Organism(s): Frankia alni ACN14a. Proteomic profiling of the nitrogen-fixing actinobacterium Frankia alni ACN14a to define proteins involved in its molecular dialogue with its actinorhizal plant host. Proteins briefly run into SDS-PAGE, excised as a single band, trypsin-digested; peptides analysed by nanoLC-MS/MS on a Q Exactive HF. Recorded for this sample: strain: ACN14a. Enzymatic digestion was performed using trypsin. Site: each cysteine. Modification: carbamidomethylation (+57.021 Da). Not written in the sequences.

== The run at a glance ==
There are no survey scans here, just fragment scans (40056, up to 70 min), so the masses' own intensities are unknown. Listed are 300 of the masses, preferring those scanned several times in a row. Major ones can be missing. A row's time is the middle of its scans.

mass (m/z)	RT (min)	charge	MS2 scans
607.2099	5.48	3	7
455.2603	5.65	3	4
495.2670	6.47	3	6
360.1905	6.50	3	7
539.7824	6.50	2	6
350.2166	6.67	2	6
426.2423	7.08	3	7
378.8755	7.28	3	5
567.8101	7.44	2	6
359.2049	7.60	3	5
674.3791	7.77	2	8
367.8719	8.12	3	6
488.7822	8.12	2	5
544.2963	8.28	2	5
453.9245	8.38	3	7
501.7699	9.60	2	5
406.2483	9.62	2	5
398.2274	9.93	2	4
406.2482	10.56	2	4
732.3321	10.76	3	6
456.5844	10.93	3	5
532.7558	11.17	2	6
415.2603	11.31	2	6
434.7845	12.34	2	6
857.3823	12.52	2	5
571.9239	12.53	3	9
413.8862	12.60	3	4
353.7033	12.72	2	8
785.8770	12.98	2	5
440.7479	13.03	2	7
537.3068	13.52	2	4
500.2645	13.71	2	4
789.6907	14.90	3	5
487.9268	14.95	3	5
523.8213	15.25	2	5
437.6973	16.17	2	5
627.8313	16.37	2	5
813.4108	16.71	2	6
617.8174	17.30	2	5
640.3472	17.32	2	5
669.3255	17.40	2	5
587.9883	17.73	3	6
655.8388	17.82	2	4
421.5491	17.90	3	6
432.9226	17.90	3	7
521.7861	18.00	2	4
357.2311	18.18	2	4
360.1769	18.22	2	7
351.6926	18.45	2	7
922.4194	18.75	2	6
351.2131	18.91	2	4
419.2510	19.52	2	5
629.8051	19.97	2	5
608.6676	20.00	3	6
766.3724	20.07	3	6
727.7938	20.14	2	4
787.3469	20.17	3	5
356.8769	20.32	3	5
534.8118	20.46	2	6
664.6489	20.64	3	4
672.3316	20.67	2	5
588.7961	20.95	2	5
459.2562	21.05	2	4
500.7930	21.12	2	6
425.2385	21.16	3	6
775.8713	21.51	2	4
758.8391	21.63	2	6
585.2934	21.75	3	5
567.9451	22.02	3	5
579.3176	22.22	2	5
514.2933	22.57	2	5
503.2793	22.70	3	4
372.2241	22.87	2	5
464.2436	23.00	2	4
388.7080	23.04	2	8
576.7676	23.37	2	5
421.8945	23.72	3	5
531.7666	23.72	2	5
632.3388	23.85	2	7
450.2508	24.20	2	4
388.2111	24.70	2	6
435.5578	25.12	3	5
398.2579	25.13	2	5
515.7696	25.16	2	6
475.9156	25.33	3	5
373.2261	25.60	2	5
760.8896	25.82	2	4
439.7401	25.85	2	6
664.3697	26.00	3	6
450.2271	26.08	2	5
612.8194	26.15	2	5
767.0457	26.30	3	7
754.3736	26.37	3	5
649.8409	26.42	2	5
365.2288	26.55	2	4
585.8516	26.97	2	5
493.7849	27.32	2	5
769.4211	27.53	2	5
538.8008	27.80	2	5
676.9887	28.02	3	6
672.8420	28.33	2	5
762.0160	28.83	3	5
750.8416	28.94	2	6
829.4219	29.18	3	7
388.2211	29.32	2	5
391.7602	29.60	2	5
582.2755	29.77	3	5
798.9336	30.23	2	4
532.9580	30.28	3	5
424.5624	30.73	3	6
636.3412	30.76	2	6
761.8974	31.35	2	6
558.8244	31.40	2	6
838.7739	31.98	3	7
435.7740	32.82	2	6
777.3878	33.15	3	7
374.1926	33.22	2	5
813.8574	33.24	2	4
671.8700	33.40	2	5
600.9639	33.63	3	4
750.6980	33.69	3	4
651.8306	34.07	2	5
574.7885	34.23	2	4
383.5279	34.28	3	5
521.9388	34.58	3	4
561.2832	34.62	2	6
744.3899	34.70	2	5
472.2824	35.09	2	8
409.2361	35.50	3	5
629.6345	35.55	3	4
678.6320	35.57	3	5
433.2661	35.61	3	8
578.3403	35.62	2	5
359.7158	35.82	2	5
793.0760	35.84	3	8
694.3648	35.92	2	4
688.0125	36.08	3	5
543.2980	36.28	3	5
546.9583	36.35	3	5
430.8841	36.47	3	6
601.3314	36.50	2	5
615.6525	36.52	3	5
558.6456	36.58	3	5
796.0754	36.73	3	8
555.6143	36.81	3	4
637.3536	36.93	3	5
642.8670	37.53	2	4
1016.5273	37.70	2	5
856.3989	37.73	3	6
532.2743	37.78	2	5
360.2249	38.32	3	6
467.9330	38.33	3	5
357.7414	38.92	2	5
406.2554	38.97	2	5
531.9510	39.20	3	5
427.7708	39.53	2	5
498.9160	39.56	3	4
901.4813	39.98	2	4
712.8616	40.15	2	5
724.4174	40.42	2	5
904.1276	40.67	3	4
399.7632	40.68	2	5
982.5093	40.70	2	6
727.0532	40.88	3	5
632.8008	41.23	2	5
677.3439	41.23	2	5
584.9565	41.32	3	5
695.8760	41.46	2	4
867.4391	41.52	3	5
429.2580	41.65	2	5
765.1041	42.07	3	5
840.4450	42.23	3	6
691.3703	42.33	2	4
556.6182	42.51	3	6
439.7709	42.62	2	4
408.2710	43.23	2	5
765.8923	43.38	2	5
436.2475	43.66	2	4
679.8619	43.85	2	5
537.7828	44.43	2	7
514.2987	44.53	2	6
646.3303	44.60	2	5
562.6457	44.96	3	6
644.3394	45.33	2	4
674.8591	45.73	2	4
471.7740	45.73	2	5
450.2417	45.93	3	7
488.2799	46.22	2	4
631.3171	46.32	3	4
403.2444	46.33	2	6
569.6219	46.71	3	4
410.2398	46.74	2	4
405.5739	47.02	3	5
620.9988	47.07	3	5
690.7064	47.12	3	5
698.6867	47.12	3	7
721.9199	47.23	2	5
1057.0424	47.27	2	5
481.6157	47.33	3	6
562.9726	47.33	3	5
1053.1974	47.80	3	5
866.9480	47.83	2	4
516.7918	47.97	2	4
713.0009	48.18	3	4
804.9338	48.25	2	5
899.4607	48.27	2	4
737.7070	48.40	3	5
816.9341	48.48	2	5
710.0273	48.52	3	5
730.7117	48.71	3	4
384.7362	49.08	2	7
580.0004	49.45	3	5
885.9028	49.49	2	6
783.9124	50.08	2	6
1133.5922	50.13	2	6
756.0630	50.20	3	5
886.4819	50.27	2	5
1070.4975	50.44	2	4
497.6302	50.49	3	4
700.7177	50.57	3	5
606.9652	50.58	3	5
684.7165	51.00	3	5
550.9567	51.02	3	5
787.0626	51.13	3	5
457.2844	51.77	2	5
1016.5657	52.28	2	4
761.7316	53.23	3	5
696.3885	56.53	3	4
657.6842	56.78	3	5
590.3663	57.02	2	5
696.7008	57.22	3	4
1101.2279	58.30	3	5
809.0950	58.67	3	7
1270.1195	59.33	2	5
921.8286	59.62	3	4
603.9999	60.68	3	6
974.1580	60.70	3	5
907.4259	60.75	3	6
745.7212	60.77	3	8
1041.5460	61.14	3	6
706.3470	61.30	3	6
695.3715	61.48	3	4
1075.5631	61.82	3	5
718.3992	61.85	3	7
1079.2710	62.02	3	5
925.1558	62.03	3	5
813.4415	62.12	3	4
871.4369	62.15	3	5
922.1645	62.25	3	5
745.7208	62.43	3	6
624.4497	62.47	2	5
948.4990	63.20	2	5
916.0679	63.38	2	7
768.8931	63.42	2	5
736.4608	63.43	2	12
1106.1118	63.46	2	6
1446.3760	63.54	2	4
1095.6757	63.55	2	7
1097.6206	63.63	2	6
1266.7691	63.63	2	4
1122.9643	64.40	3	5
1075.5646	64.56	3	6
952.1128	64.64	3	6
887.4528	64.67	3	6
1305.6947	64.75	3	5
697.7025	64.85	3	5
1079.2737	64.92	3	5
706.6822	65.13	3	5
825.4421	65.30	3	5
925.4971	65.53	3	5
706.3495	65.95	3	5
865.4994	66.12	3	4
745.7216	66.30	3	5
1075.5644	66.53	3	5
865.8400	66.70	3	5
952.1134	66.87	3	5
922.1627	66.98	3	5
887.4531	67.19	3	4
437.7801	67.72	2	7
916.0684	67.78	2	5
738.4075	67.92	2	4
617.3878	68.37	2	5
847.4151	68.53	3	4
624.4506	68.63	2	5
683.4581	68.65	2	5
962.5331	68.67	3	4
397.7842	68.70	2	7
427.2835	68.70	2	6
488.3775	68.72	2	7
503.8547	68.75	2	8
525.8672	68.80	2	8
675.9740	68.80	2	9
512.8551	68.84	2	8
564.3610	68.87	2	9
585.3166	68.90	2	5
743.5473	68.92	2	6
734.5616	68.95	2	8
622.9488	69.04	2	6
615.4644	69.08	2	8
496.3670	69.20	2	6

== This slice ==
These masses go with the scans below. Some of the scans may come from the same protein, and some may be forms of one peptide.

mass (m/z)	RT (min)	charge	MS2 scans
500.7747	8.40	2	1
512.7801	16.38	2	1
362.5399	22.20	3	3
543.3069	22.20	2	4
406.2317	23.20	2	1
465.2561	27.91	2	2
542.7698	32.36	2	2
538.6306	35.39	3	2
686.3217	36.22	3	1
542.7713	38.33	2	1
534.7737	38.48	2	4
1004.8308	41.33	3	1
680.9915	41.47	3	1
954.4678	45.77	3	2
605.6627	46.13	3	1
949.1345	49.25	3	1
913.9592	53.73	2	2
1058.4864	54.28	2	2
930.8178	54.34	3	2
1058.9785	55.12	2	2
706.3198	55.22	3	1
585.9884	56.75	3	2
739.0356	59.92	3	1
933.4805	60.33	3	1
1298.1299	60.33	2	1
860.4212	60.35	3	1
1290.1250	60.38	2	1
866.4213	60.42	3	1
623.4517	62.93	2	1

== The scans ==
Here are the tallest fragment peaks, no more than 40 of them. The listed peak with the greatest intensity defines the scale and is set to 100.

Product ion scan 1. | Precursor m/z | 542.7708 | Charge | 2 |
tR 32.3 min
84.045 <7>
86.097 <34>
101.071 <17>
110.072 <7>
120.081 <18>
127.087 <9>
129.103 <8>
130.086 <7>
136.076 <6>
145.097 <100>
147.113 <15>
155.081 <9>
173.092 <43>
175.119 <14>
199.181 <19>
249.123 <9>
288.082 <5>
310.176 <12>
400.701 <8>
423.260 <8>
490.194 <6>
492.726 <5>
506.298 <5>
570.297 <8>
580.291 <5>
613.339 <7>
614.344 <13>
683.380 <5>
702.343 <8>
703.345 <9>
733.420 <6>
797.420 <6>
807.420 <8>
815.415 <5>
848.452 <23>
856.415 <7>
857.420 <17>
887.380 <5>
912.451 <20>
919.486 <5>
Putative peptide: TADNLM[Oxidation]LYK (high)
Fragment annotation: L/I immonium 86.097 | y1-H2O+ 129.103 | y1-NH3+ 130.086 | Y immonium 136.076 | a2+ 145.097 | y1+ 147.113 | b2-H2O+ 155.081 | b2+ 173.092 | y2+ 310.176 | y3+ 423.260 | DNLM[Oxidation] internal 490.194 | y4-CH4SO+ 506.298 | y4+ 570.297 | y5+ 683.380 | y6-CH4SO+ 733.420 | y6+ 797.420 | y7-CH4SO+ 848.452 | y7+ 912.451 | y8-CH4SO+ 919.486

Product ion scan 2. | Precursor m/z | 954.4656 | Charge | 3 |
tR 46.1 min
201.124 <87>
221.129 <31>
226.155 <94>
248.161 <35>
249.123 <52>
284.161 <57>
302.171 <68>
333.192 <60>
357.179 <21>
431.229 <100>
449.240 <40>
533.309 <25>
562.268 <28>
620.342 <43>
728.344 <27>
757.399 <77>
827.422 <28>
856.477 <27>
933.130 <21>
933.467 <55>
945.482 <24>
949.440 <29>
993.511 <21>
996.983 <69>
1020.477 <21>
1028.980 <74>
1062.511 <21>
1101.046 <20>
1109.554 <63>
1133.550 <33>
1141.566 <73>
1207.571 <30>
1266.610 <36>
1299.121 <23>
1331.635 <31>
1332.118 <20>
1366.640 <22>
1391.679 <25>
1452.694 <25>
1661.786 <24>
Putative peptide: TVTFMPKPLFEDNGSGM[Oxidation]HVHSSLWK (high)
Fragment annotation: b2+ 201.124 | TF-CO internal 221.129 | PK internal 226.155 | TF internal 249.123 | b3-H2O+ 284.161 | b3+ 302.171 | y2+ 333.192 | b4-H2O+ 431.229 | b4+ 449.240 | y4+ 533.309 | b5-H2O+ 562.268 | y5+ 620.342 | y13++ 728.344 | y6+ 757.399 | y7+ 856.477 | precursor-CH4SO+++ 933.130 | precursor-CH4SO+++ 13C 933.467 | y18-CH4SO++ 996.983 | y18-NH3++ 1020.477 | y18++ 1028.980 | y20-CH4SO++ 1109.554 | y20++ 1141.566 | y11-H2O+ 1266.610 | y13-CH4SO+ 1391.679

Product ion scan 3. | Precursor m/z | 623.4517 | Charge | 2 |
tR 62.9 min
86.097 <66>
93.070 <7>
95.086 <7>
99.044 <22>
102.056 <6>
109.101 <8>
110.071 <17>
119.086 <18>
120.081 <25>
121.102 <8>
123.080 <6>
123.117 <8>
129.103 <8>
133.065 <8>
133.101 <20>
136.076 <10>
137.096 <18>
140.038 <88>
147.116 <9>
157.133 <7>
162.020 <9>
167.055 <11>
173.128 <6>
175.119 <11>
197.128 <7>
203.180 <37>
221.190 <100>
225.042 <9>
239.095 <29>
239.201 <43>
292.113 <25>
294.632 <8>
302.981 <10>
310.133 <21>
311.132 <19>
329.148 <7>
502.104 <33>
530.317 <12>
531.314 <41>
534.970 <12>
Putative peptide: unknown

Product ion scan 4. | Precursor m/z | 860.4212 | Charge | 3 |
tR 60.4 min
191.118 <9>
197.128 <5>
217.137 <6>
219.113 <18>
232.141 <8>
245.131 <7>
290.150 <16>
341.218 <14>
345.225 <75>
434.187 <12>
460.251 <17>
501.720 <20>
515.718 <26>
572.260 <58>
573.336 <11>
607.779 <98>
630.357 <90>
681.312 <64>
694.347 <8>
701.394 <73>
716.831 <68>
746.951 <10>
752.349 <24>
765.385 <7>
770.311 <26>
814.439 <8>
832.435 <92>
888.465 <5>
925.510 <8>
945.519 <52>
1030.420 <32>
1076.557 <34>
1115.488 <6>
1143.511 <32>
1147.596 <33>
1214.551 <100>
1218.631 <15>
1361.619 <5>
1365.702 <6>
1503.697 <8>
Putative peptide: VPDPSCNPYLAFAAMLMAGLDGIR (medium) or PVDPSCNPYLAFAAMLMAGLDGIR (very low)
The peaks leave doubt about the order of one residue pair.
Fragment annotation for the leading candidate: AF-CO internal 191.118 | b2+ 197.128 | ML-CO internal 217.137 | AF internal 219.113 | ML internal 245.131 | AFA internal 290.150 | y3+ 345.225 | y4+ 460.251 | y5+ 573.336 | y6+ 630.357 | y7+ 701.394 | b7+ 770.311 | y8+ 832.435 | y9+ 945.519 | b9+ 1030.420 | y10+ 1076.557 | b10+ 1143.511 | y11+ 1147.596 | b11+ 1214.551 | y12+ 1218.631 | b12+ 1361.619 | y13+ 1365.702 | b14+ 1503.697

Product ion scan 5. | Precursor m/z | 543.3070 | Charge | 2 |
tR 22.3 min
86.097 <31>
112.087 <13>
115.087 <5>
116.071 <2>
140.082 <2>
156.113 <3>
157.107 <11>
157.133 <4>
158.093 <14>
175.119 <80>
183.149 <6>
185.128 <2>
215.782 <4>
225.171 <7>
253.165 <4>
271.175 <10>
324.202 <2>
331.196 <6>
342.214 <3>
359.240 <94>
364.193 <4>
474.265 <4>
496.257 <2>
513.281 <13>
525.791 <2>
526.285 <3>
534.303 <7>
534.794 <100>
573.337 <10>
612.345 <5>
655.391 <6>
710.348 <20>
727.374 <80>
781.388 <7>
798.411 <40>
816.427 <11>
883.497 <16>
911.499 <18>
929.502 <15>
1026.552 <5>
Putative peptide: RLNEVDAIR (high)
Fragment annotation: L/I immonium 86.097 | R-NH3 immonium 112.087 | y1-H2O+ 157.107 | AI-CO internal 157.133 | y1-NH3+ 158.093 | y1+ 175.119 | AI internal 185.128 | b2-NH3+ 253.165 | y2-NH3+ 271.175 | y3-NH3+ 342.214 | y3+ 359.240 | b6++ 364.193 | y4+ 474.265 | b4-NH3+ 496.257 | b4+ 513.281 | precursor-H2O++ 534.303 | precursor-NH3++ 534.794 | y5+ 573.337 | b5+ 612.345 | b6-NH3+ 710.348 | b6+ 727.374 | b7-NH3+ 781.388 | b7+ 798.411 | y7+ 816.427 | a8+ 883.497 | b8+ 911.499 | y8+ 929.502

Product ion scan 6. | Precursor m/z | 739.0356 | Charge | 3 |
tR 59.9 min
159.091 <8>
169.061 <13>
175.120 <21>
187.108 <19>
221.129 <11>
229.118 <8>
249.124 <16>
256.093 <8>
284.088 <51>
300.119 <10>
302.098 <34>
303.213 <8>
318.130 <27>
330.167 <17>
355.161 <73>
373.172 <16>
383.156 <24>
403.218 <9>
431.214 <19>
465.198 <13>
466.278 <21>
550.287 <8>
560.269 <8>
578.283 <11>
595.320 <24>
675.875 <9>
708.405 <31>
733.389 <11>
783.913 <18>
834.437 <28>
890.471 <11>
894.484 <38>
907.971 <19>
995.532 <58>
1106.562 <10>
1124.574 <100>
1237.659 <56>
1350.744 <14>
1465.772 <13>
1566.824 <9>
Putative peptide: EGDVFTTDLIETWLEYKR (high)
Fragment annotation: W immonium 159.091 | b2-H2O+ 169.061 | y1+ 175.120 | FT-CO internal 221.129 | DL internal 229.118 | FT internal 249.124 | b3-H2O+ 284.088 | TTD-H2O internal 300.119 | b3+ 302.098 | y2+ 303.213 | TTD internal 318.130 | TDL internal 330.167 | b4-H2O+ 383.156 | TTDL internal 431.214 | FTTD internal 465.198 | y3+ 466.278 | y4+ 595.320 | y10++ 675.875 | y5+ 708.405 | y11++ 733.389 | y12++ 783.913 | y13++ 834.437 | y6+ 894.484 | y14++ 907.971 | y7+ 995.532 | y8-H2O+ 1106.562 | y8+ 1124.574 | y9+ 1237.659 | y10+ 1350.744 | y11+ 1465.772 | y12+ 1566.824

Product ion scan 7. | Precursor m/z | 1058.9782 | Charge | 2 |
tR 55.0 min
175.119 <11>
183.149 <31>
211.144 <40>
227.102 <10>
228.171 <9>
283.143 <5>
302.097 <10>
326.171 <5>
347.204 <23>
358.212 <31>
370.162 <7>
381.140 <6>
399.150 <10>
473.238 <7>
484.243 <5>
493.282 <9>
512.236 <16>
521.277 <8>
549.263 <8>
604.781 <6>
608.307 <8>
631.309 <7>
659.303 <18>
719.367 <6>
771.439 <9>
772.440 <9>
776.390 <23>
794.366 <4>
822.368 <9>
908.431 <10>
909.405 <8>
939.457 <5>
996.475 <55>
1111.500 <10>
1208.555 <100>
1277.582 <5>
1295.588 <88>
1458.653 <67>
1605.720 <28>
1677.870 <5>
Putative peptide: DGEPLFYSPN[Deamidated]GYGGLSDTAR (high)
Fragment annotation: y1+ 175.119 | PL-CO internal 183.149 | PL internal 211.144 | EP internal 227.102 | b3+ 302.097 | y3+ 347.204 | PLF internal 358.212 | b4-H2O+ 381.140 | b4+ 399.150 | a5+ 484.243 | b5+ 512.236 | PLFY internal 521.277 | y5+ 549.263 | y12++ 604.781 | PLFYS internal 608.307 | a6+ 631.309 | b6+ 659.303 | y7+ 719.367 | y8+ 776.390 | a7+ 794.366 | b7+ 822.368 | y17++ 908.431 | b8+ 909.405 | y9+ 939.457 | y10+ 996.475 | y11+ 1111.500 | y12+ 1208.555 | y13-H2O+ 1277.582 | y13+ 1295.588 | y14+ 1458.653 | y15+ 1605.720

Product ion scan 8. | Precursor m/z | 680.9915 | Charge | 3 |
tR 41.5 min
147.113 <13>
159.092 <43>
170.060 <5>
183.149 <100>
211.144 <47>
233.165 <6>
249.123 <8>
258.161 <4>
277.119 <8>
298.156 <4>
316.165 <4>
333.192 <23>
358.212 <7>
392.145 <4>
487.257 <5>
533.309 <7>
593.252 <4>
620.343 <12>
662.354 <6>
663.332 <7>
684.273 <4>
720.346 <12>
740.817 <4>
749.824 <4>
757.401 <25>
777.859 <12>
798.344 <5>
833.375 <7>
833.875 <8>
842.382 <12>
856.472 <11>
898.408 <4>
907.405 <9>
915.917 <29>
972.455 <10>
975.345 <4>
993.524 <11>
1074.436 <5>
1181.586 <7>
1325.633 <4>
Relative to scan 2, this peptide measures about 820.42 Da lighter. Recurring here: that scan's y2+, y4+, y5+, y6+ and y7+.
Putative peptide: PLFEDNGSGMHVHSSLWK (high)
Fragment annotation: y1+ 147.113 | W immonium 159.092 | a2+ 183.149 | b2+ 211.144 | FE-CO internal 249.123 | FE internal 277.119 | y2-NH3+ 316.165 | y2+ 333.192 | b3+ 358.212 | FED internal 392.145 | b4+ 487.257 | y4+ 533.309 | b11++ 593.252 | y5+ 620.343 | y12++ 663.332 | y13++ 720.346 | y6+ 757.401 | y14++ 777.859 | b15++ 798.344 | y15-H2O++ 833.375 | y15-NH3++ 833.875 | y15++ 842.382 | y7+ 856.472 | y16-NH3++ 907.405 | y16++ 915.917 | y17++ 972.455 | y8+ 993.524 | y10+ 1181.586 | y12+ 1325.633

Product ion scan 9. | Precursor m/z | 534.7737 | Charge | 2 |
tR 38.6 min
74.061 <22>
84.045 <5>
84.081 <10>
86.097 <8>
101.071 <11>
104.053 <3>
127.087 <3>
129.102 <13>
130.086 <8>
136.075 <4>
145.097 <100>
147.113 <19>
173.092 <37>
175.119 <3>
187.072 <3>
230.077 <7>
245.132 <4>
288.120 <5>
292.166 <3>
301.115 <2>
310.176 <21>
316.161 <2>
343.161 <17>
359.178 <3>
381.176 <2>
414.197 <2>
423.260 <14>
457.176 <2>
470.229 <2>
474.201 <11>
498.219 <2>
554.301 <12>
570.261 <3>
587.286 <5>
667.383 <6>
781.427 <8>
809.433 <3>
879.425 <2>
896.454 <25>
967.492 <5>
Against scan 1, this peptide measures about 15.99 Da lighter. Recurring here: scan 1's b2+, y1+, y2+ and y3+. Moved by the same mass: scan 1's y4+ to 554.301, y5+ to 667.383, y6+ to 781.427, y7+ to 896.454.
Putative peptide: TADNLMLYK (high)
Fragment annotation: a1+ 74.061 | K-NH3 immonium 84.081 | L/I immonium 86.097 | M immonium 104.053 | y1-H2O+ 129.102 | y1-NH3+ 130.086 | Y immonium 136.075 | a2+ 145.097 | y1+ 147.113 | b2+ 173.092 | AD internal 187.072 | DN internal 230.077 | LM internal 245.132 | b3+ 288.120 | y2-H2O+ 292.166 | ADN internal 301.115 | y2+ 310.176 | DNL internal 343.161 | NLM internal 359.178 | ADNL internal 414.197 | y3+ 423.260 | DNLM internal 474.201 | b5-NH3+ 498.219 | y4+ 554.301 | y5+ 667.383 | y6+ 781.427 | y7-NH3+ 879.425 | y7+ 896.454 | y8+ 967.492

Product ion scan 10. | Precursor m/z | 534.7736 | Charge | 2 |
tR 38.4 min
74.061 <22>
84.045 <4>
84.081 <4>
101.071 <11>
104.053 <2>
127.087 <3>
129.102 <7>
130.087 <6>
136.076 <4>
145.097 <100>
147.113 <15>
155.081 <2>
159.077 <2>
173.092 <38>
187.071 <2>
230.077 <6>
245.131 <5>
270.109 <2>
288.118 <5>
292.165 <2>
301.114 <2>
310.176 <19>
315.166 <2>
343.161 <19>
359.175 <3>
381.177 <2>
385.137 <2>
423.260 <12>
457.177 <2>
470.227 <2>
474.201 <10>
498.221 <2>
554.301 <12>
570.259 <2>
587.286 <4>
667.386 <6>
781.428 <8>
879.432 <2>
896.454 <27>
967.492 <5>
The same precursor as scan 9 and at about the same time. Recurring here: scan 9's y1+, y2+, y3+, y4+, y5+, y6+, y7+ and y8+.
Putative peptide: TADNLMLYK (high)
Fragment annotation: a1+ 74.061 | K-NH3 immonium 84.081 | M immonium 104.053 | y1-H2O+ 129.102 | y1-NH3+ 130.087 | Y immonium 136.076 | a2+ 145.097 | y1+ 147.113 | b2-H2O+ 155.081 | AD-CO internal 159.077 | b2+ 173.092 | AD internal 187.071 | DN internal 230.077 | LM internal 245.131 | b3-H2O+ 270.109 | b3+ 288.118 | y2-H2O+ 292.165 | ADN internal 301.114 | y2+ 310.176 | DNL internal 343.161 | NLM internal 359.175 | b4-NH3+ 385.137 | y3+ 423.260 | DNLM internal 474.201 | b5-NH3+ 498.221 | y4+ 554.301 | y5+ 667.386 | y6+ 781.428 | y7-NH3+ 879.432 | y7+ 896.454 | y8+ 967.492

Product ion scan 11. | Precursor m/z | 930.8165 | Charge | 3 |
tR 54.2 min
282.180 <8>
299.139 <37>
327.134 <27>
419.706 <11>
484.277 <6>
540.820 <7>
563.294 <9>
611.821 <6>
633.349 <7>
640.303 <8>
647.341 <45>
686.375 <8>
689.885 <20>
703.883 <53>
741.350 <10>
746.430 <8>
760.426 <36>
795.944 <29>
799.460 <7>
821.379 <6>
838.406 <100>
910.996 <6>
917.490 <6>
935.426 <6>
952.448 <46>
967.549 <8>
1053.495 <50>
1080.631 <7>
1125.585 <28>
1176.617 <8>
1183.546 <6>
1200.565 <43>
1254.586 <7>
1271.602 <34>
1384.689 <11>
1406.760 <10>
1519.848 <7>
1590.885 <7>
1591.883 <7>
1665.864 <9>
Putative peptide: YYIGGLLHHAPALLAFTNPTTNSYR (high)
Fragment annotation: PAL internal 282.180 | a2+ 299.139 | b2+ 327.134 | y7++ 419.706 | b10++ 563.294 | b11++ 611.821 | y5+ 640.303 | b12++ 647.341 | b13++ 703.883 | y6+ 741.350 | b14++ 760.426 | b15++ 795.944 | y7-NH3+ 821.379 | y7+ 838.406 | b17-H2O++ 910.996 | b8+ 917.490 | y8-NH3+ 935.426 | y8+ 952.448 | y9+ 1053.495 | b10+ 1125.585 | y10-NH3+ 1183.546 | y10+ 1200.565 | y11-NH3+ 1254.586 | y11+ 1271.602 | y12+ 1384.689 | b13+ 1406.760 | b14+ 1519.848 | b15+ 1590.885 | b15+ 13C 1591.883 | y15+ 1665.864

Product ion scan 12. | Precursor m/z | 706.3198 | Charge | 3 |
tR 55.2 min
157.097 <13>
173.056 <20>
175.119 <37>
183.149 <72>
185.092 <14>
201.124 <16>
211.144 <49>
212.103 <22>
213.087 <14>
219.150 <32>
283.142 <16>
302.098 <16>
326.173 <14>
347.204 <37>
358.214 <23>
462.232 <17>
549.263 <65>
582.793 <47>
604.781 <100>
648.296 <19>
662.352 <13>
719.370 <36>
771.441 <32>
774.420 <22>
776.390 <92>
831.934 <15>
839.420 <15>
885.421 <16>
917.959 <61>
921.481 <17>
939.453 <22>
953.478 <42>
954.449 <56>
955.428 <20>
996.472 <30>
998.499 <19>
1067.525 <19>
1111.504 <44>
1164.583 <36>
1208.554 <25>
Same neutral mass as scan 7, at another charge and at about the same time. Shared peaks include scan 7's y5+, y7+, y8+, y9+, y10+, y11+, y12+ and y12++.
Putative peptide: DGEPLFYSPN[Deamidated]GYGGLSDTAR (high)
Fragment annotation: SP-CO internal 157.097 | b2+ 173.056 | y1+ 175.119 | PL-CO internal 183.149 | SP internal 185.092 | LS internal 201.124 | PL internal 211.144 | PN[Deamidated] internal 213.087 | b3+ 302.098 | y3+ 347.204 | PLF internal 358.214 | y4+ 462.232 | y5+ 549.263 | y12++ 604.781 | y13++ 648.296 | y6+ 662.352 | y7+ 719.370 | y8+ 776.390 | y9+ 939.453 | y10+ 996.472 | y11+ 1111.504 | y12+ 1208.554

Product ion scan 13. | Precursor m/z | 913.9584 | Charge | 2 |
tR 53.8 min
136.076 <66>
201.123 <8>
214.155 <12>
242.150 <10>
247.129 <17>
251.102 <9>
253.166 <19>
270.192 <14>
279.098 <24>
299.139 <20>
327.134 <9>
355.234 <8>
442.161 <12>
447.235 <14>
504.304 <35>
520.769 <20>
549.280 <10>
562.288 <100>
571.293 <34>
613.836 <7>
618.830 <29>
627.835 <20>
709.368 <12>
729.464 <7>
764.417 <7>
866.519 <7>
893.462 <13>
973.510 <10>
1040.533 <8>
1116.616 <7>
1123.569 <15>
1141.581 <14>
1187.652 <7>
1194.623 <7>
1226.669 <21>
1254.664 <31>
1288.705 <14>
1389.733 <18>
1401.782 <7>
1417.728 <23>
Putative peptide: LRPHPYEFTLYYDI (high)
Fragment annotation: Y immonium 136.076 | y2+ 247.129 | YD-CO internal 251.102 | b2-NH3+ 253.166 | b2+ 270.192 | YD internal 279.098 | YY-CO internal 299.139 | YY internal 327.134 | YYD internal 442.161 | b7++ 447.235 | b4+ 504.304 | b8++ 520.769 | b9-H2O++ 562.288 | b9++ 571.293 | b10-H2O++ 618.830 | b10++ 627.835 | b11++ 709.368 | b6+ 764.417 | b7+ 893.462 | b8+ 1040.533 | b9-H2O+ 1123.569 | b9+ 1141.581 | a10+ 1226.669 | b10+ 1254.664 | a11+ 1389.733 | b11+ 1417.728
Likely co-fragmented peptide: QLILGDNLDTEKITASYHAGVLTLR [z=3] - b2+ 242.150 | b3+ 355.234 | y7+ 729.464 | y8+ 866.519 | y10+ 1116.616 | y11+ 1187.652 | y12+ 1288.705 | y13+ 1401.782

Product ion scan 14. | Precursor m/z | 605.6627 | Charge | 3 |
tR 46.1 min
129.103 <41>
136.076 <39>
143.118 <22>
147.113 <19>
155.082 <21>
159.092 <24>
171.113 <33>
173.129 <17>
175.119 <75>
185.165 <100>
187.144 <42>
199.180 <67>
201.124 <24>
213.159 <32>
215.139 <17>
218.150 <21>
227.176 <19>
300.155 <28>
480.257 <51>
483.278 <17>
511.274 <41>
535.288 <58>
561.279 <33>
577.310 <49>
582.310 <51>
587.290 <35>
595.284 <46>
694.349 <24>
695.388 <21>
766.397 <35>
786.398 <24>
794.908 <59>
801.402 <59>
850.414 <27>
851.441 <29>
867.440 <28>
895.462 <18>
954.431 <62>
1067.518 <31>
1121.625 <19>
Putative peptide: LILRPIENGDVDGFTR (fairly high)
Fragment annotation: y1+ 175.119 | a2+ 199.180 | b2+ 227.176 | y4+ 480.257 | y5+ 595.284 | y6+ 694.349 | y14-NH3++ 786.398 | y14++ 794.908 | b10+ 1121.625

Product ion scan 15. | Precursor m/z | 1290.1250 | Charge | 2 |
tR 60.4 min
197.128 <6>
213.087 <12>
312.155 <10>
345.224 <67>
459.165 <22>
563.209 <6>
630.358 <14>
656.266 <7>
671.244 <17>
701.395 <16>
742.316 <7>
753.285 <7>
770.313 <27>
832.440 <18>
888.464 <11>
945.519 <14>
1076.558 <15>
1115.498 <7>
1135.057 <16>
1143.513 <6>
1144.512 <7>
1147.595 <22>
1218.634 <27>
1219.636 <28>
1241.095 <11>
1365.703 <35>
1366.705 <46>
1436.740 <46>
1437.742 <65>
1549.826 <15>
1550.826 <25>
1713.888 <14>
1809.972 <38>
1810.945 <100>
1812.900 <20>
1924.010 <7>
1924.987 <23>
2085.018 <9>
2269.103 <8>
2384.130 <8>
Putative peptide: VPDPSCNPYLAFAAMLMAGLDGIR (high)
Fragment annotation: b2+ 197.128 | PD internal 213.087 | b3+ 312.155 | y3+ 345.224 | PSCN internal 459.165 | y6+ 630.358 | b6+ 656.266 | PDPSCN internal 671.244 | y7+ 701.395 | a7+ 742.316 | b7-NH3+ 753.285 | b7+ 770.313 | y8+ 832.440 | y9+ 945.519 | y10+ 1076.558 | b10+ 1143.513 | b10+ 13C 1144.512 | y11+ 1147.595 | y12+ 1218.634 | y12+ 13C 1219.636 | y13+ 1365.703 | y13+ 13C 1366.705 | y14+ 1436.740 | y14+ 13C 1437.742 | y15+ 1549.826 | y15+ 13C 1550.826

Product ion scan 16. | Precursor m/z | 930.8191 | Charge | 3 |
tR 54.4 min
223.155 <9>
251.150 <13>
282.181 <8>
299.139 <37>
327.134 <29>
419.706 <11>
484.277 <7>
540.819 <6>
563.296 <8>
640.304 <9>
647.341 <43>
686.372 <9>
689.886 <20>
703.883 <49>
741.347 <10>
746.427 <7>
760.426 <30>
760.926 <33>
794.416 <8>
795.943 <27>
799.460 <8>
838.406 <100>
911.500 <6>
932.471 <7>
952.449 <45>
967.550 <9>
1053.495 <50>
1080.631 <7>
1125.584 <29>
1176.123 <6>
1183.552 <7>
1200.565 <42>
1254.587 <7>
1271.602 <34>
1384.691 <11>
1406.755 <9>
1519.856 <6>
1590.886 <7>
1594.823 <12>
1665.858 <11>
The same precursor as scan 11 and at about the same time. Recurring here: that scan's y7+, y7++, y8+, y9+, y10+, y11+, y12+ and y15+.
Putative peptide: YYIGGLLHHAPALLAFTNPTTNSYR (high)
Fragment annotation: LH-CO internal 223.155 | LH internal 251.150 | PAL internal 282.181 | a2+ 299.139 | b2+ 327.134 | y7++ 419.706 | b10++ 563.296 | y5+ 640.304 | b12++ 647.341 | b13++ 703.883 | y6+ 741.347 | b14++ 760.426 | b14++ 13C 760.926 | b15++ 795.943 | y7+ 838.406 | y8+ 952.449 | y9+ 1053.495 | b10+ 1125.584 | y22++ 1176.123 | y10+ 1200.565 | y11-NH3+ 1254.587 | y11+ 1271.602 | y12+ 1384.691 | b13+ 1406.755 | b14+ 1519.856 | b15+ 1590.886 | y15+ 1665.858

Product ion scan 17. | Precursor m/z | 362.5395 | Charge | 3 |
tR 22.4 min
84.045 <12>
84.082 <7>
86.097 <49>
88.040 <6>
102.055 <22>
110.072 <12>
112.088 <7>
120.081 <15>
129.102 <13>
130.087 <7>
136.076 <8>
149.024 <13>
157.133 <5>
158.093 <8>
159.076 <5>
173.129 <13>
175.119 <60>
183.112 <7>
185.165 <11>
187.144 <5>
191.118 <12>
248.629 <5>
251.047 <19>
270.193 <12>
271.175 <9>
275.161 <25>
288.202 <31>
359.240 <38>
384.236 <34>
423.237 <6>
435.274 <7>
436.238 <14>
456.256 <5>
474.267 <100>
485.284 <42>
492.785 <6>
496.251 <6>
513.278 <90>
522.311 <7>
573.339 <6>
Same neutral mass as scan 5, in a different charge state and at about the same time. Recurring here: scan 5's b4+, y1+, y3+, y4+ and y5+.
Putative peptide: RLNEVDAIR (high)
Fragment annotation: E-H2O immonium 84.045 | L/I immonium 86.097 | D immonium 88.040 | E immonium 102.055 | R-NH3 immonium 112.088 | y1-NH3+ 158.093 | y1+ 175.119 | b4-NH3++ 248.629 | b2+ 270.193 | y2-NH3+ 271.175 | y2+ 288.202 | y3+ 359.240 | b3+ 384.236 | b8++ 456.256 | y4+ 474.267 | a4+ 485.284 | b4-NH3+ 496.251 | b4+ 513.278 | y5+ 573.339

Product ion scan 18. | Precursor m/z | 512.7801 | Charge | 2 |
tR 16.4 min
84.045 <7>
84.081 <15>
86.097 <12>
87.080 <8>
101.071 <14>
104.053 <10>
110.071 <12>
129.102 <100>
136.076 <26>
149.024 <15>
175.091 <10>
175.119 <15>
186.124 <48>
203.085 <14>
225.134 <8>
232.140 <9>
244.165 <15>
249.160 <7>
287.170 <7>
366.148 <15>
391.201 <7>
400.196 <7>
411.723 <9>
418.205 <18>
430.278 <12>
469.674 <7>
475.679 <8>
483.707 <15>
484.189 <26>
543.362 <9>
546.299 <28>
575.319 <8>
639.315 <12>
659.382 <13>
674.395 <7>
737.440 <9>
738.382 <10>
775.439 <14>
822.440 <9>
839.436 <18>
Putative peptide: GKTVTFM[Oxidation]PK (high)
Fragment annotation: K-NH3 immonium 84.081 | M immonium 104.053 | y1-H2O+ 129.102 | b2+ 186.124 | y2+ 244.165 | b3+ 287.170 | y3+ 391.201 | y5-CH4SO+ 575.319 | y5+ 639.315 | y6+ 738.382 | y7-CH4SO+ 775.439 | y7+ 839.436

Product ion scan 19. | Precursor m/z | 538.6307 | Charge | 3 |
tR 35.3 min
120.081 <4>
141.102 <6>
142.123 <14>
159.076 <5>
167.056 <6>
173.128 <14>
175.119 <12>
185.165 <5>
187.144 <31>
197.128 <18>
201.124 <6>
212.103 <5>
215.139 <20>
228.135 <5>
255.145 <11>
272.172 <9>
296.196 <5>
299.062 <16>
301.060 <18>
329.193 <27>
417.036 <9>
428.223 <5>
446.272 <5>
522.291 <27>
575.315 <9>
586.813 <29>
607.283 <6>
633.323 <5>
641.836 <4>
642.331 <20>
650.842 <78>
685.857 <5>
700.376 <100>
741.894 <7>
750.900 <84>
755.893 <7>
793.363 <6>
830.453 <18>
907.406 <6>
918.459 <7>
Putative peptide: ITVQEGRPSIFNPR (high)
Fragment annotation: F immonium 120.081 | TV-CO internal 173.128 | y1+ 175.119 | a2+ 187.144 | b2-H2O+ 197.128 | TV internal 201.124 | NP internal 212.103 | b2+ 215.139 | VQ internal 228.135 | y2-NH3+ 255.145 | y2+ 272.172 | b3-H2O+ 296.196 | y9++ 522.291 | y10++ 586.813 | y11-H2O++ 641.836 | y11-NH3++ 642.331 | y11++ 650.842 | y12++ 700.376 | y13-H2O++ 741.894 | y13++ 750.900 | y7+ 830.453

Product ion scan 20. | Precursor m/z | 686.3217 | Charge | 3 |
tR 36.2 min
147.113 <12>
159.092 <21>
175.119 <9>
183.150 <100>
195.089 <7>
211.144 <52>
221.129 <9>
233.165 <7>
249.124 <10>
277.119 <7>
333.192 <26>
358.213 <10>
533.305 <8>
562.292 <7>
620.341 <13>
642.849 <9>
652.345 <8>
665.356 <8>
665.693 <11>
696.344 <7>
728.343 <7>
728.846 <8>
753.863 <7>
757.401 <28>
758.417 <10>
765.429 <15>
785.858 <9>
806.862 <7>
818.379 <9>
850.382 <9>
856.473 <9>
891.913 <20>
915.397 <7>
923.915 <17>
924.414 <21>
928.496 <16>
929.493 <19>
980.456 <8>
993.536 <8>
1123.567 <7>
Relative to scan 8, this peptide measures about 15.99 Da heavier. Recurring here: scan 8's b3+, y1+, y2+, y4+, y5+, y6+, y7+ and y8+. Shifted by that mass, divided by the ion's charge: that scan's y13++ to 728.343, y14++ to 785.858, y15++ to 850.382, y16++ to 923.915, y17++ to 980.456.
Putative peptide: PLFEDNGSGM[Oxidation]HVHSSLWK (high)
Fragment annotation: y1+ 147.113 | W immonium 159.092 | a2+ 183.150 | b2+ 211.144 | FE-CO internal 249.124 | FE internal 277.119 | y2+ 333.192 | b3+ 358.213 | y4+ 533.305 | y5+ 620.341 | y13-CH4SO++ 696.344 | y13++ 728.343 | y13++ 13C 728.846 | y14-CH4SO++ 753.863 | y6+ 757.401 | y14++ 785.858 | y15-CH4SO++ 818.379 | y15++ 850.382 | y7+ 856.473 | y16-CH4SO++ 891.913 | y16-NH3++ 915.397 | y16++ 923.915 | y16++ 13C 924.414 | y17++ 980.456 | y8+ 993.536

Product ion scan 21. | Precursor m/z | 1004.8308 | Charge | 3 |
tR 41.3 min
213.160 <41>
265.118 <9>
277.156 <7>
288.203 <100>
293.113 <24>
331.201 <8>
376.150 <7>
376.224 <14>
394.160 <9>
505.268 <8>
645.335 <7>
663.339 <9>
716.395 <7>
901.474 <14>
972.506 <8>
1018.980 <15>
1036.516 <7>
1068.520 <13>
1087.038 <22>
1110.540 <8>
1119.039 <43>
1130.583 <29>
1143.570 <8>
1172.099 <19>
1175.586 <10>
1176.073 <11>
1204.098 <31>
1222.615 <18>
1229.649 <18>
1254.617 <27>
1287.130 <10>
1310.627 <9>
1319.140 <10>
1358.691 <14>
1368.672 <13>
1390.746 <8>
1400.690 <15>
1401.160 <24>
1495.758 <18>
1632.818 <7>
Putative peptide: VLYETGITVEM[Oxidation]QHHEVGTAGQAEIDIR (high)
Fragment annotation: b2+ 213.160 | YE-CO internal 265.118 | LY internal 277.156 | y2+ 288.203 | YE internal 293.113 | YET-H2O internal 376.150 | b3+ 376.224 | YET internal 394.160 | b4+ 505.268 | b6-H2O+ 645.335 | b6+ 663.339 | y6+ 716.395 | y8+ 901.474 | y9+ 972.506 | y18++ 1018.980 | y19-CH4SO++ 1036.516 | y19++ 1068.520 | y20-CH4SO++ 1087.038 | y20-NH3++ 1110.540 | y20++ 1119.039 | y11+ 1130.583 | y22-CH4SO++ 1172.099 | y21++ 1175.586 | b22-NH3++ 1176.073 | y22++ 1204.098 | y23-CH4SO++ 1222.615 | y12+ 1229.649 | y23++ 1254.617 | y24-CH4SO++ 1287.130 | y24-NH3++ 1310.627 | y24++ 1319.140 | y13+ 1358.691 | y14+ 1495.758 | y15+ 1632.818

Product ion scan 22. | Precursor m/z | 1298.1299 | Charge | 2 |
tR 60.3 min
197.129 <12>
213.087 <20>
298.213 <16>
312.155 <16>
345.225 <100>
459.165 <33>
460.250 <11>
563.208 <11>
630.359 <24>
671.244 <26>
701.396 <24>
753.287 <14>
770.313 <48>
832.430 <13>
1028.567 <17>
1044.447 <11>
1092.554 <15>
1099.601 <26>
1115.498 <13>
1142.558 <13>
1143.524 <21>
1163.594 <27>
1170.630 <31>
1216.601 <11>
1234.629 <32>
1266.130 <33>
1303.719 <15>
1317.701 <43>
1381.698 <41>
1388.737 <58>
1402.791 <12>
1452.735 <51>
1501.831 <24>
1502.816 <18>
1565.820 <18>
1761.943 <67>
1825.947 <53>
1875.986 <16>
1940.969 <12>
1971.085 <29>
Compared with scan 15, the neutral mass is about 16.01 Da heavier. Recurring here: scan 15's b2+, b3+, b7+, b10+, y3+, y6+, y7+ and y8+. Shifted by that mass: scan 15's y10+ to 1092.554, y11+ to 1163.594, y12+ to 1234.629, y13+ to 1381.698, y14+ to 1452.735.
Putative peptide: VPDPSCNPYLAFAAM[Oxidation]LMAGLDGIR (fairly high)
Fragment annotation: b2+ 197.129 | PD internal 213.087 | b3+ 312.155 | y3+ 345.225 | PSCN internal 459.165 | y4+ 460.250 | y6+ 630.359 | PDPSCN internal 671.244 | y7+ 701.396 | b7-NH3+ 753.287 | b7+ 770.313 | y8+ 832.430 | y10+ 1092.554 | y21++ 1142.558 | b10+ 1143.524 | y11+ 1163.594 | y12-CH4SO+ 1170.630 | y12+ 1234.629 | precursor-CH4SO++ 1266.130 | y13-CH4SO+ 1317.701 | y13+ 1381.698 | y14-CH4SO+ 1388.737 | y14+ 1452.735 | y15+ 1565.820 | y17-CH4SO+ 1761.943 | y17+ 1825.947 | y18-CH4SO+ 1875.986

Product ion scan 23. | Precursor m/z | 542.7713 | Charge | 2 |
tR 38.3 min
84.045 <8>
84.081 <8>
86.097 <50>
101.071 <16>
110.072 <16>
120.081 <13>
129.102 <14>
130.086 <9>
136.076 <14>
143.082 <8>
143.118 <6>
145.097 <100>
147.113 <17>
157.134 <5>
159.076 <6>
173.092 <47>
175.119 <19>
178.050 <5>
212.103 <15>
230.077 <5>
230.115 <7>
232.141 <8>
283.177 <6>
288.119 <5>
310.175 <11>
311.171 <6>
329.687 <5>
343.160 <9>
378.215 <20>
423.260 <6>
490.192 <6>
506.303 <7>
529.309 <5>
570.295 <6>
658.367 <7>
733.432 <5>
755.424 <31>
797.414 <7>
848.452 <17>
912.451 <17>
Same precursor as scan 1, but 6 min later. Shared peaks include scan 1's b2+, y1+, y2+, y3+, y4+ and y7+.
Putative peptide: TADNLM[Oxidation]LYK (high)
Fragment annotation: K-NH3 immonium 84.081 | L/I immonium 86.097 | y1-H2O+ 129.102 | y1-NH3+ 130.086 | Y immonium 136.076 | a2+ 145.097 | y1+ 147.113 | b2+ 173.092 | DN internal 230.077 | b3+ 288.119 | y2+ 310.175 | DNL internal 343.160 | y3+ 423.260 | y4+ 570.295 | y7-CH4SO+ 848.452 | y7+ 912.451

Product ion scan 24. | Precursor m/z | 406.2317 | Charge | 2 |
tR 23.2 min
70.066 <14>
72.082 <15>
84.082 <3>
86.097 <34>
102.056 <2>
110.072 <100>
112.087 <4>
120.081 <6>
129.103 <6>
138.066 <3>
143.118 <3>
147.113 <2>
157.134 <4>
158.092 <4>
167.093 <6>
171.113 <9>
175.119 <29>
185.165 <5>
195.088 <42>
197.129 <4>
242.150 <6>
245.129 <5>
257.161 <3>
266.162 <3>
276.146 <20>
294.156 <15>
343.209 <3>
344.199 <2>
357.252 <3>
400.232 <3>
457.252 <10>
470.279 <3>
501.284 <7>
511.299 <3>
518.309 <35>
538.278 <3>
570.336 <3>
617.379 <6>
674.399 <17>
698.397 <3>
Putative peptide: HGVPFVR (high)
Fragment annotation: P immonium 70.066 | V immonium 72.082 | H immonium 110.072 | R-NH3 immonium 112.087 | F immonium 120.081 | y1-NH3+ 158.092 | a2+ 167.093 | y1+ 175.119 | b2+ 195.088 | VP internal 197.129 | PF internal 245.129 | y2-NH3+ 257.161 | a3+ 266.162 | b3-H2O+ 276.146 | b3+ 294.156 | VPF internal 344.199 | y4-NH3+ 501.284 | y4+ 518.309 | b5+ 538.278 | y5+ 617.379 | y6+ 674.399

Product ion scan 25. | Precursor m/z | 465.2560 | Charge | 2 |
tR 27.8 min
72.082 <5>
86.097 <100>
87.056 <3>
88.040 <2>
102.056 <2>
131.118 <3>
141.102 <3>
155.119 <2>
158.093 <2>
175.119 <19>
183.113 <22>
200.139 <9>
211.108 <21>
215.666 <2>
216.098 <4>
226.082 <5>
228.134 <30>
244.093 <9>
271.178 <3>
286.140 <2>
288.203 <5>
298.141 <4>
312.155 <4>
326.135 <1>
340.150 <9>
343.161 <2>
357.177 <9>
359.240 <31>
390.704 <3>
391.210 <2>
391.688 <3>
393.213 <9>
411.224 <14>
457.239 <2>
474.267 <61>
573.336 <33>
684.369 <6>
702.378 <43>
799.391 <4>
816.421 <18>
Against scan 17, this peptide measures about 156.10 Da lighter. Recurring here: that scan's y1+, y2+, y3+, y4+ and y5+. Moved by the same mass: that scan's b3+ to 228.134 (b2+ here), b4+ to 357.177 (b3+ here).
Putative peptide: LNEVDAIR (high)
Fragment annotation: V immonium 72.082 | L/I immonium 86.097 | N immonium 87.056 | D immonium 88.040 | E immonium 102.056 | y1-NH3+ 158.093 | y1+ 175.119 | a2+ 200.139 | b2-NH3+ 211.108 | NE-CO internal 216.098 | NE-H2O internal 226.082 | b2+ 228.134 | NE internal 244.093 | y2-NH3+ 271.178 | VDA internal 286.140 | y2+ 288.203 | b3-NH3+ 340.150 | NEV internal 343.161 | b3+ 357.177 | y3+ 359.240 | y4-NH3+ 457.239 | y4+ 474.267 | y5+ 573.336 | y6-H2O+ 684.369 | y6+ 702.378 | y7-NH3+ 799.391 | y7+ 816.421

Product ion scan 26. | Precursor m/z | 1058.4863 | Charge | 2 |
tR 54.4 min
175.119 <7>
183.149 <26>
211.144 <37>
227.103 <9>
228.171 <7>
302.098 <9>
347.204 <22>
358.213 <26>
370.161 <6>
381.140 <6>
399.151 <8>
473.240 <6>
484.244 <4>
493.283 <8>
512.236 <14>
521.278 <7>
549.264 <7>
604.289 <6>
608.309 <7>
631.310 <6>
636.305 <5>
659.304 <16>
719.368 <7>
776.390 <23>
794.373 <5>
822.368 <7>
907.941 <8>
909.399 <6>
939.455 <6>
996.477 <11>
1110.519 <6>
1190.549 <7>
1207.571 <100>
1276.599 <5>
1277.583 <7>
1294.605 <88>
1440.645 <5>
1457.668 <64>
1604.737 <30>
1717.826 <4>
Relative to scan 12, this peptide measures about 0.98 Da lighter. Recurring here: scan 12's b3+, y1+, y3+, y5+, y7+, y8+, y9+ and y10+. Moved by the same mass, divided by the ion's charge: scan 12's y11+ to 1110.519, y12+ to 1207.571, y12++ to 604.289.
Putative peptide: DGEPLFYSPNGYGGLSDTAR (high)
Fragment annotation: y1+ 175.119 | PL-CO internal 183.149 | PL internal 211.144 | EP internal 227.103 | b3+ 302.098 | y3+ 347.204 | PLF internal 358.213 | b4-H2O+ 381.140 | b4+ 399.151 | a5+ 484.244 | b5+ 512.236 | PLFY internal 521.278 | y5+ 549.264 | y12++ 604.289 | PLFYS internal 608.309 | a6+ 631.310 | b6+ 659.304 | y7+ 719.368 | y8+ 776.390 | a7+ 794.373 | b7+ 822.368 | y17++ 907.941 | b8+ 909.399 | y9+ 939.455 | y10+ 996.477 | y11+ 1110.519 | y12-NH3+ 1190.549 | y12+ 1207.571 | y13-H2O+ 1276.599 | y13-NH3+ 1277.583 | y13+ 1294.605 | y14-NH3+ 1440.645 | y14+ 1457.668 | y15+ 1604.737 | y16+ 1717.826

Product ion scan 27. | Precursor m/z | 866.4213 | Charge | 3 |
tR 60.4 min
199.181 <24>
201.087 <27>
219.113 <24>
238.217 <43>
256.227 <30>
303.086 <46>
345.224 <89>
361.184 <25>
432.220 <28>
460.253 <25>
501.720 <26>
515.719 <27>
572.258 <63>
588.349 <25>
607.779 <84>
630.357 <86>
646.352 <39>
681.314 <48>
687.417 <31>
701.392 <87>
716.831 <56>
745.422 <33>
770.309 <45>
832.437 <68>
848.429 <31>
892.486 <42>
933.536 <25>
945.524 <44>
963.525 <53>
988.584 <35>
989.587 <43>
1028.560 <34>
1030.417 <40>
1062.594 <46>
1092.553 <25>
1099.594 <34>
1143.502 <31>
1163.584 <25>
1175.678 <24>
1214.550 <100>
Putative peptide: VPDPSCNPYLAFAAM[Oxidation]LMAGLDGIR with an M+2 precursor (fairly high) or PVDPSCNPYLAFAAM[Oxidation]LMAGLDGIR with an M+2 precursor (very low)
The peaks leave doubt about the order of one residue pair.
Fragment annotation for the leading candidate: y3+ 345.224 | AFAA internal 361.184 | y4+ 460.253 | y6+ 630.357 | y7+ 701.392 | b7+ 770.309 | y8+ 832.437 | y9+ 945.524 | y10-CH4SO+ 1028.560 | b9+ 1030.417 | y10+ 1092.553 | y11-CH4SO+ 1099.594 | b10+ 1143.502 | y11+ 1163.584 | b11+ 1214.550

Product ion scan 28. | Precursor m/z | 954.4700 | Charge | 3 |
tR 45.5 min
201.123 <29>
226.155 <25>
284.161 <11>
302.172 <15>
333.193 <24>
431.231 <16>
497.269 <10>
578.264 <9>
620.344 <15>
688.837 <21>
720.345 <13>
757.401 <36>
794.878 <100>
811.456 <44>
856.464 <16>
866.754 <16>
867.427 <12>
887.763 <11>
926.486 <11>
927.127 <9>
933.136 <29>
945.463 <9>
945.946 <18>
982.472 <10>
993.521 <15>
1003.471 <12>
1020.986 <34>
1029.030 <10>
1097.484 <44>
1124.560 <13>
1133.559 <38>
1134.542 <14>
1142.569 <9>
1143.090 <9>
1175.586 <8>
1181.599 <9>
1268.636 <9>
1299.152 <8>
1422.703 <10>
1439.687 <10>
Same precursor as scan 2. A modification may sit on another residue here, which would move the fragments between the two sites. Shared peaks include scan 2's b2+, b3+, y2+, y5+, y6+ and y7+.
Putative peptide: TVTFM[Oxidation]PKPLFEDNGSGMHVHSSLWK (fairly high)
Fragment annotation: b2+ 201.123 | PK internal 226.155 | b3-H2O+ 284.161 | b3+ 302.172 | y2+ 333.193 | b4-H2O+ 431.231 | y8++ 497.269 | b5-H2O+ 578.264 | y5+ 620.344 | y13++ 720.345 | y6+ 757.401 | y7+ 856.464 | y23+++ 887.763 | precursor-CH4SO+++ 933.136 | y8+ 993.521 | b18++ 1003.471 | y18++ 1020.986 | y9+ 1124.560 | y20++ 1133.559 | y10+ 1181.599 | y11+ 1268.636 | b12+ 1422.703 | y13+ 1439.687

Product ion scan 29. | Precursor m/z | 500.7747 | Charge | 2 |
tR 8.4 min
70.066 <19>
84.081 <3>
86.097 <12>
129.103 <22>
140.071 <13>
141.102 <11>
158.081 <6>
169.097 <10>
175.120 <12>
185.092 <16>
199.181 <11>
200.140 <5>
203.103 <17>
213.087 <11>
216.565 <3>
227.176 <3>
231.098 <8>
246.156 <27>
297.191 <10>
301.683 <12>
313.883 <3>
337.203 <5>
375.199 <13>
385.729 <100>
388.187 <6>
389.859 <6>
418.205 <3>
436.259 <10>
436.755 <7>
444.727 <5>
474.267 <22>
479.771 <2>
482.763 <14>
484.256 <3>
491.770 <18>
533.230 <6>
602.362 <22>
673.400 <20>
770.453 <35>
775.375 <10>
Putative peptide: ETPAKVEAR (high)
Fragment annotation: P immonium 70.066 | K-NH3 immonium 84.081 | PA-CO internal 141.102 | PA internal 169.097 | y1+ 175.120 | AK internal 200.140 | a2+ 203.103 | b2-H2O+ 213.087 | b2+ 231.098 | y2+ 246.156 | PAK internal 297.191 | y5++ 301.683 | y6++ 337.203 | y3+ 375.199 | y7++ 385.729 | y4+ 474.267 | precursor-H2O++ 491.770 | y5+ 602.362 | y6+ 673.400 | y7+ 770.453

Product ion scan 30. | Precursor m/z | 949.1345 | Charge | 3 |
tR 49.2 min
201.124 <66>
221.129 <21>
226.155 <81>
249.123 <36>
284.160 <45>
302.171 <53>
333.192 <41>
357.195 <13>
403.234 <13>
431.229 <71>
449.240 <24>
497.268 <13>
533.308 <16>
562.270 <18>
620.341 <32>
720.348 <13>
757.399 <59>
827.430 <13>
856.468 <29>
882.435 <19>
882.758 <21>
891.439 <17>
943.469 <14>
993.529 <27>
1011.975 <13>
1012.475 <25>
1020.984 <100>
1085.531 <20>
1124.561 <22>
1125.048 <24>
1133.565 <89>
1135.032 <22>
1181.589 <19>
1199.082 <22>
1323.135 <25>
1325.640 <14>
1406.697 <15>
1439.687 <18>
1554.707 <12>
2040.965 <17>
Compared with scan 2, the neutral mass is about 15.99 Da lighter. The peaks in common include that scan's b2+, b3+, b4+, y2+, y4+, y5+, y6+ and y7+. Shifted by that mass, divided by the ion's charge: scan 2's y13++ to 720.348, y18++ to 1020.984, y20++ to 1133.565.
Putative peptide: TVTFMPKPLFEDNGSGMHVHSSLWK (high)
Fragment annotation: b2+ 201.124 | TF-CO internal 221.129 | PK internal 226.155 | TF internal 249.123 | b3-H2O+ 284.160 | b3+ 302.171 | y2+ 333.192 | MPK internal 357.195 | b4-H2O+ 431.229 | b4+ 449.240 | y8++ 497.268 | y4+ 533.308 | b5-H2O+ 562.270 | y5+ 620.341 | y13++ 720.348 | y6+ 757.399 | y7+ 856.468 | y8+ 993.529 | y18-H2O++ 1011.975 | y18-NH3++ 1012.475 | y18++ 1020.984 | y9+ 1124.561 | y20-NH3++ 1125.048 | y20++ 1133.565 | y10+ 1181.589 | y21++ 1199.082 | y23++ 1323.135 | y12+ 1325.640 | b12+ 1406.697 | y13+ 1439.687 | y14+ 1554.707 | y18+ 2040.965

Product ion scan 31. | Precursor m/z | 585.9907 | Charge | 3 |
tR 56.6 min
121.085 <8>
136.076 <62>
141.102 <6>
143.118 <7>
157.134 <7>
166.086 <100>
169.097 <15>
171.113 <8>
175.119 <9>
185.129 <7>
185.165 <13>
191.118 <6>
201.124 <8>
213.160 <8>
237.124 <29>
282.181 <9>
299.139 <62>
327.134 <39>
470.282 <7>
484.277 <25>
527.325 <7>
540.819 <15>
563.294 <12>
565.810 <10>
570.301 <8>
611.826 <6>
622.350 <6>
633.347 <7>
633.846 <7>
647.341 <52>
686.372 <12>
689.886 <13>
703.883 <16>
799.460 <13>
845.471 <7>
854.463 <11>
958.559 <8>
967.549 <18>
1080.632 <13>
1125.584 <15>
Relative to scan 11, the neutral mass is about 1034.48 Da lighter. The peaks in common include that scan's b2+, b10+, b10++, b11++, b12++ and b13++. Shifted by that mass: that scan's y10+ to 166.086 (y1+ here), y11+ to 237.124 (y2+ here).
Putative peptide: YYIGGLLHHAPALLAF (fairly high)
Fragment annotation: Y immonium 136.076 | AP-CO internal 141.102 | IG-CO internal 143.118 | AL-CO internal 157.134 | y1+ 166.086 | AP internal 169.097 | IG internal 171.113 | AL internal 185.129 | y2+ 237.124 | PAL internal 282.181 | a2+ 299.139 | b2+ 327.134 | b10++ 563.294 | b11++ 611.826 | b12++ 647.341 | b13++ 703.883 | b10+ 1125.584

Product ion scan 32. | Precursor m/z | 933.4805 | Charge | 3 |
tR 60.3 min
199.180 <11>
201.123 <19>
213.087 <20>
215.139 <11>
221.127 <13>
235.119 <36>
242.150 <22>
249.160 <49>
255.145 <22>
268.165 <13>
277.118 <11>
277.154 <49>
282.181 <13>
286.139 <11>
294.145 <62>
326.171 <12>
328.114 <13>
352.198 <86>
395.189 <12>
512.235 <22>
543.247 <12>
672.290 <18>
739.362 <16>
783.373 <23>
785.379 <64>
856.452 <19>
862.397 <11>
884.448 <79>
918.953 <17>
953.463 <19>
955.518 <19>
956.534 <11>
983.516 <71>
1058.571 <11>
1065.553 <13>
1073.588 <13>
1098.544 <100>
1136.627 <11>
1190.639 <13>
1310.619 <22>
Putative peptide: unknown

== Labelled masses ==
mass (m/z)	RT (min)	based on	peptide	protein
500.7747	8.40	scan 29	ETPAKVEAR	Uridine phosphorylase (Q0RIM4)
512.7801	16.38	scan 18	GKTVTFM[Oxidation]PK	glnA
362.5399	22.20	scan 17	RLNEVDAIR	glnA
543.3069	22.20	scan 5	RLNEVDAIR	glnA
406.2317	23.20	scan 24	HGVPFVR	Uridine phosphorylase (Q0RIM4)
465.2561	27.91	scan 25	LNEVDAIR	glnA
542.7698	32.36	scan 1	TADNLM[Oxidation]LYK	glnA
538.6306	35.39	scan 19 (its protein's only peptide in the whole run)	ITVQEGRPSIFNPR	OB domain-containing protein (Q0RP04) (rests on one peptide)
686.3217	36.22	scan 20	PLFEDNGSGM[Oxidation]HVHSSLWK	glnA
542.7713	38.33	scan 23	TADNLM[Oxidation]LYK	glnA
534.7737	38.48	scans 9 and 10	TADNLMLYK	glnA
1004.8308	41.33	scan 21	VLYETGITVEM[Oxidation]QHHEVGTAGQAEIDIR	glnA
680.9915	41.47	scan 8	PLFEDNGSGMHVHSSLWK	glnA
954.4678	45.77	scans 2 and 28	TVTFMPKPLFEDNGSGM[Oxidation]HVHSSLWK	glnA
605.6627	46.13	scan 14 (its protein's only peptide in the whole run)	LILRPIENGDVDGFTR	Acetyl transferase (Q0RI05) (rests on one peptide)
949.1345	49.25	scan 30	TVTFMPKPLFEDNGSGMHVHSSLWK	glnA
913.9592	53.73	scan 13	LRPHPYEFTLYYDI	glnA
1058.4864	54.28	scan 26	DGEPLFYSPNGYGGLSDTAR	glnA
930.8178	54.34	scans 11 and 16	YYIGGLLHHAPALLAFTNPTTNSYR	glnA
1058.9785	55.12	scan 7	DGEPLFYSPN[Deamidated]GYGGLSDTAR	glnA
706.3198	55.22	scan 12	DGEPLFYSPN[Deamidated]GYGGLSDTAR	glnA
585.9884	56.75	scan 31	YYIGGLLHHAPALLAF	glnA
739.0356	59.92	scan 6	EGDVFTTDLIETWLEYKR	glnA
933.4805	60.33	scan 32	unknown	-
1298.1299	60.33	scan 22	VPDPSCNPYLAFAAM[Oxidation]LMAGLDGIR	glnA
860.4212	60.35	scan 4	VPDPSCNPYLAFAAMLMAGLDGIR (uncertain)	glnA, if the peptide is right
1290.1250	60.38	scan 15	VPDPSCNPYLAFAAMLMAGLDGIR	glnA
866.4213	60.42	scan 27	VPDPSCNPYLAFAAM[Oxidation]LMAGLDGIR with an M+2 precursor	glnA
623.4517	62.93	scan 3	unknown	-

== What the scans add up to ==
- Scans 1, 2, 5, 6, 7, 8, 9, 10, 11, 12, 13, 15, 16, 17, 18, 20, 21, 22, 23, 25, 26, 27, 28, 30 and 31: 13 peptides of Glutamine synthetase (glnA, Q0RFE4). These scans cover residues 201-227, 234-242, 253-324, 365-388 and 435-474 of its 474 residues. Scan 4 may belong here too.
- Scans 24 and 29: 2 peptides of Uridine phosphorylase (FRAAL4002, Q0RIM4). These scans cover residues 149-155 and 167-175 of its 249 residues.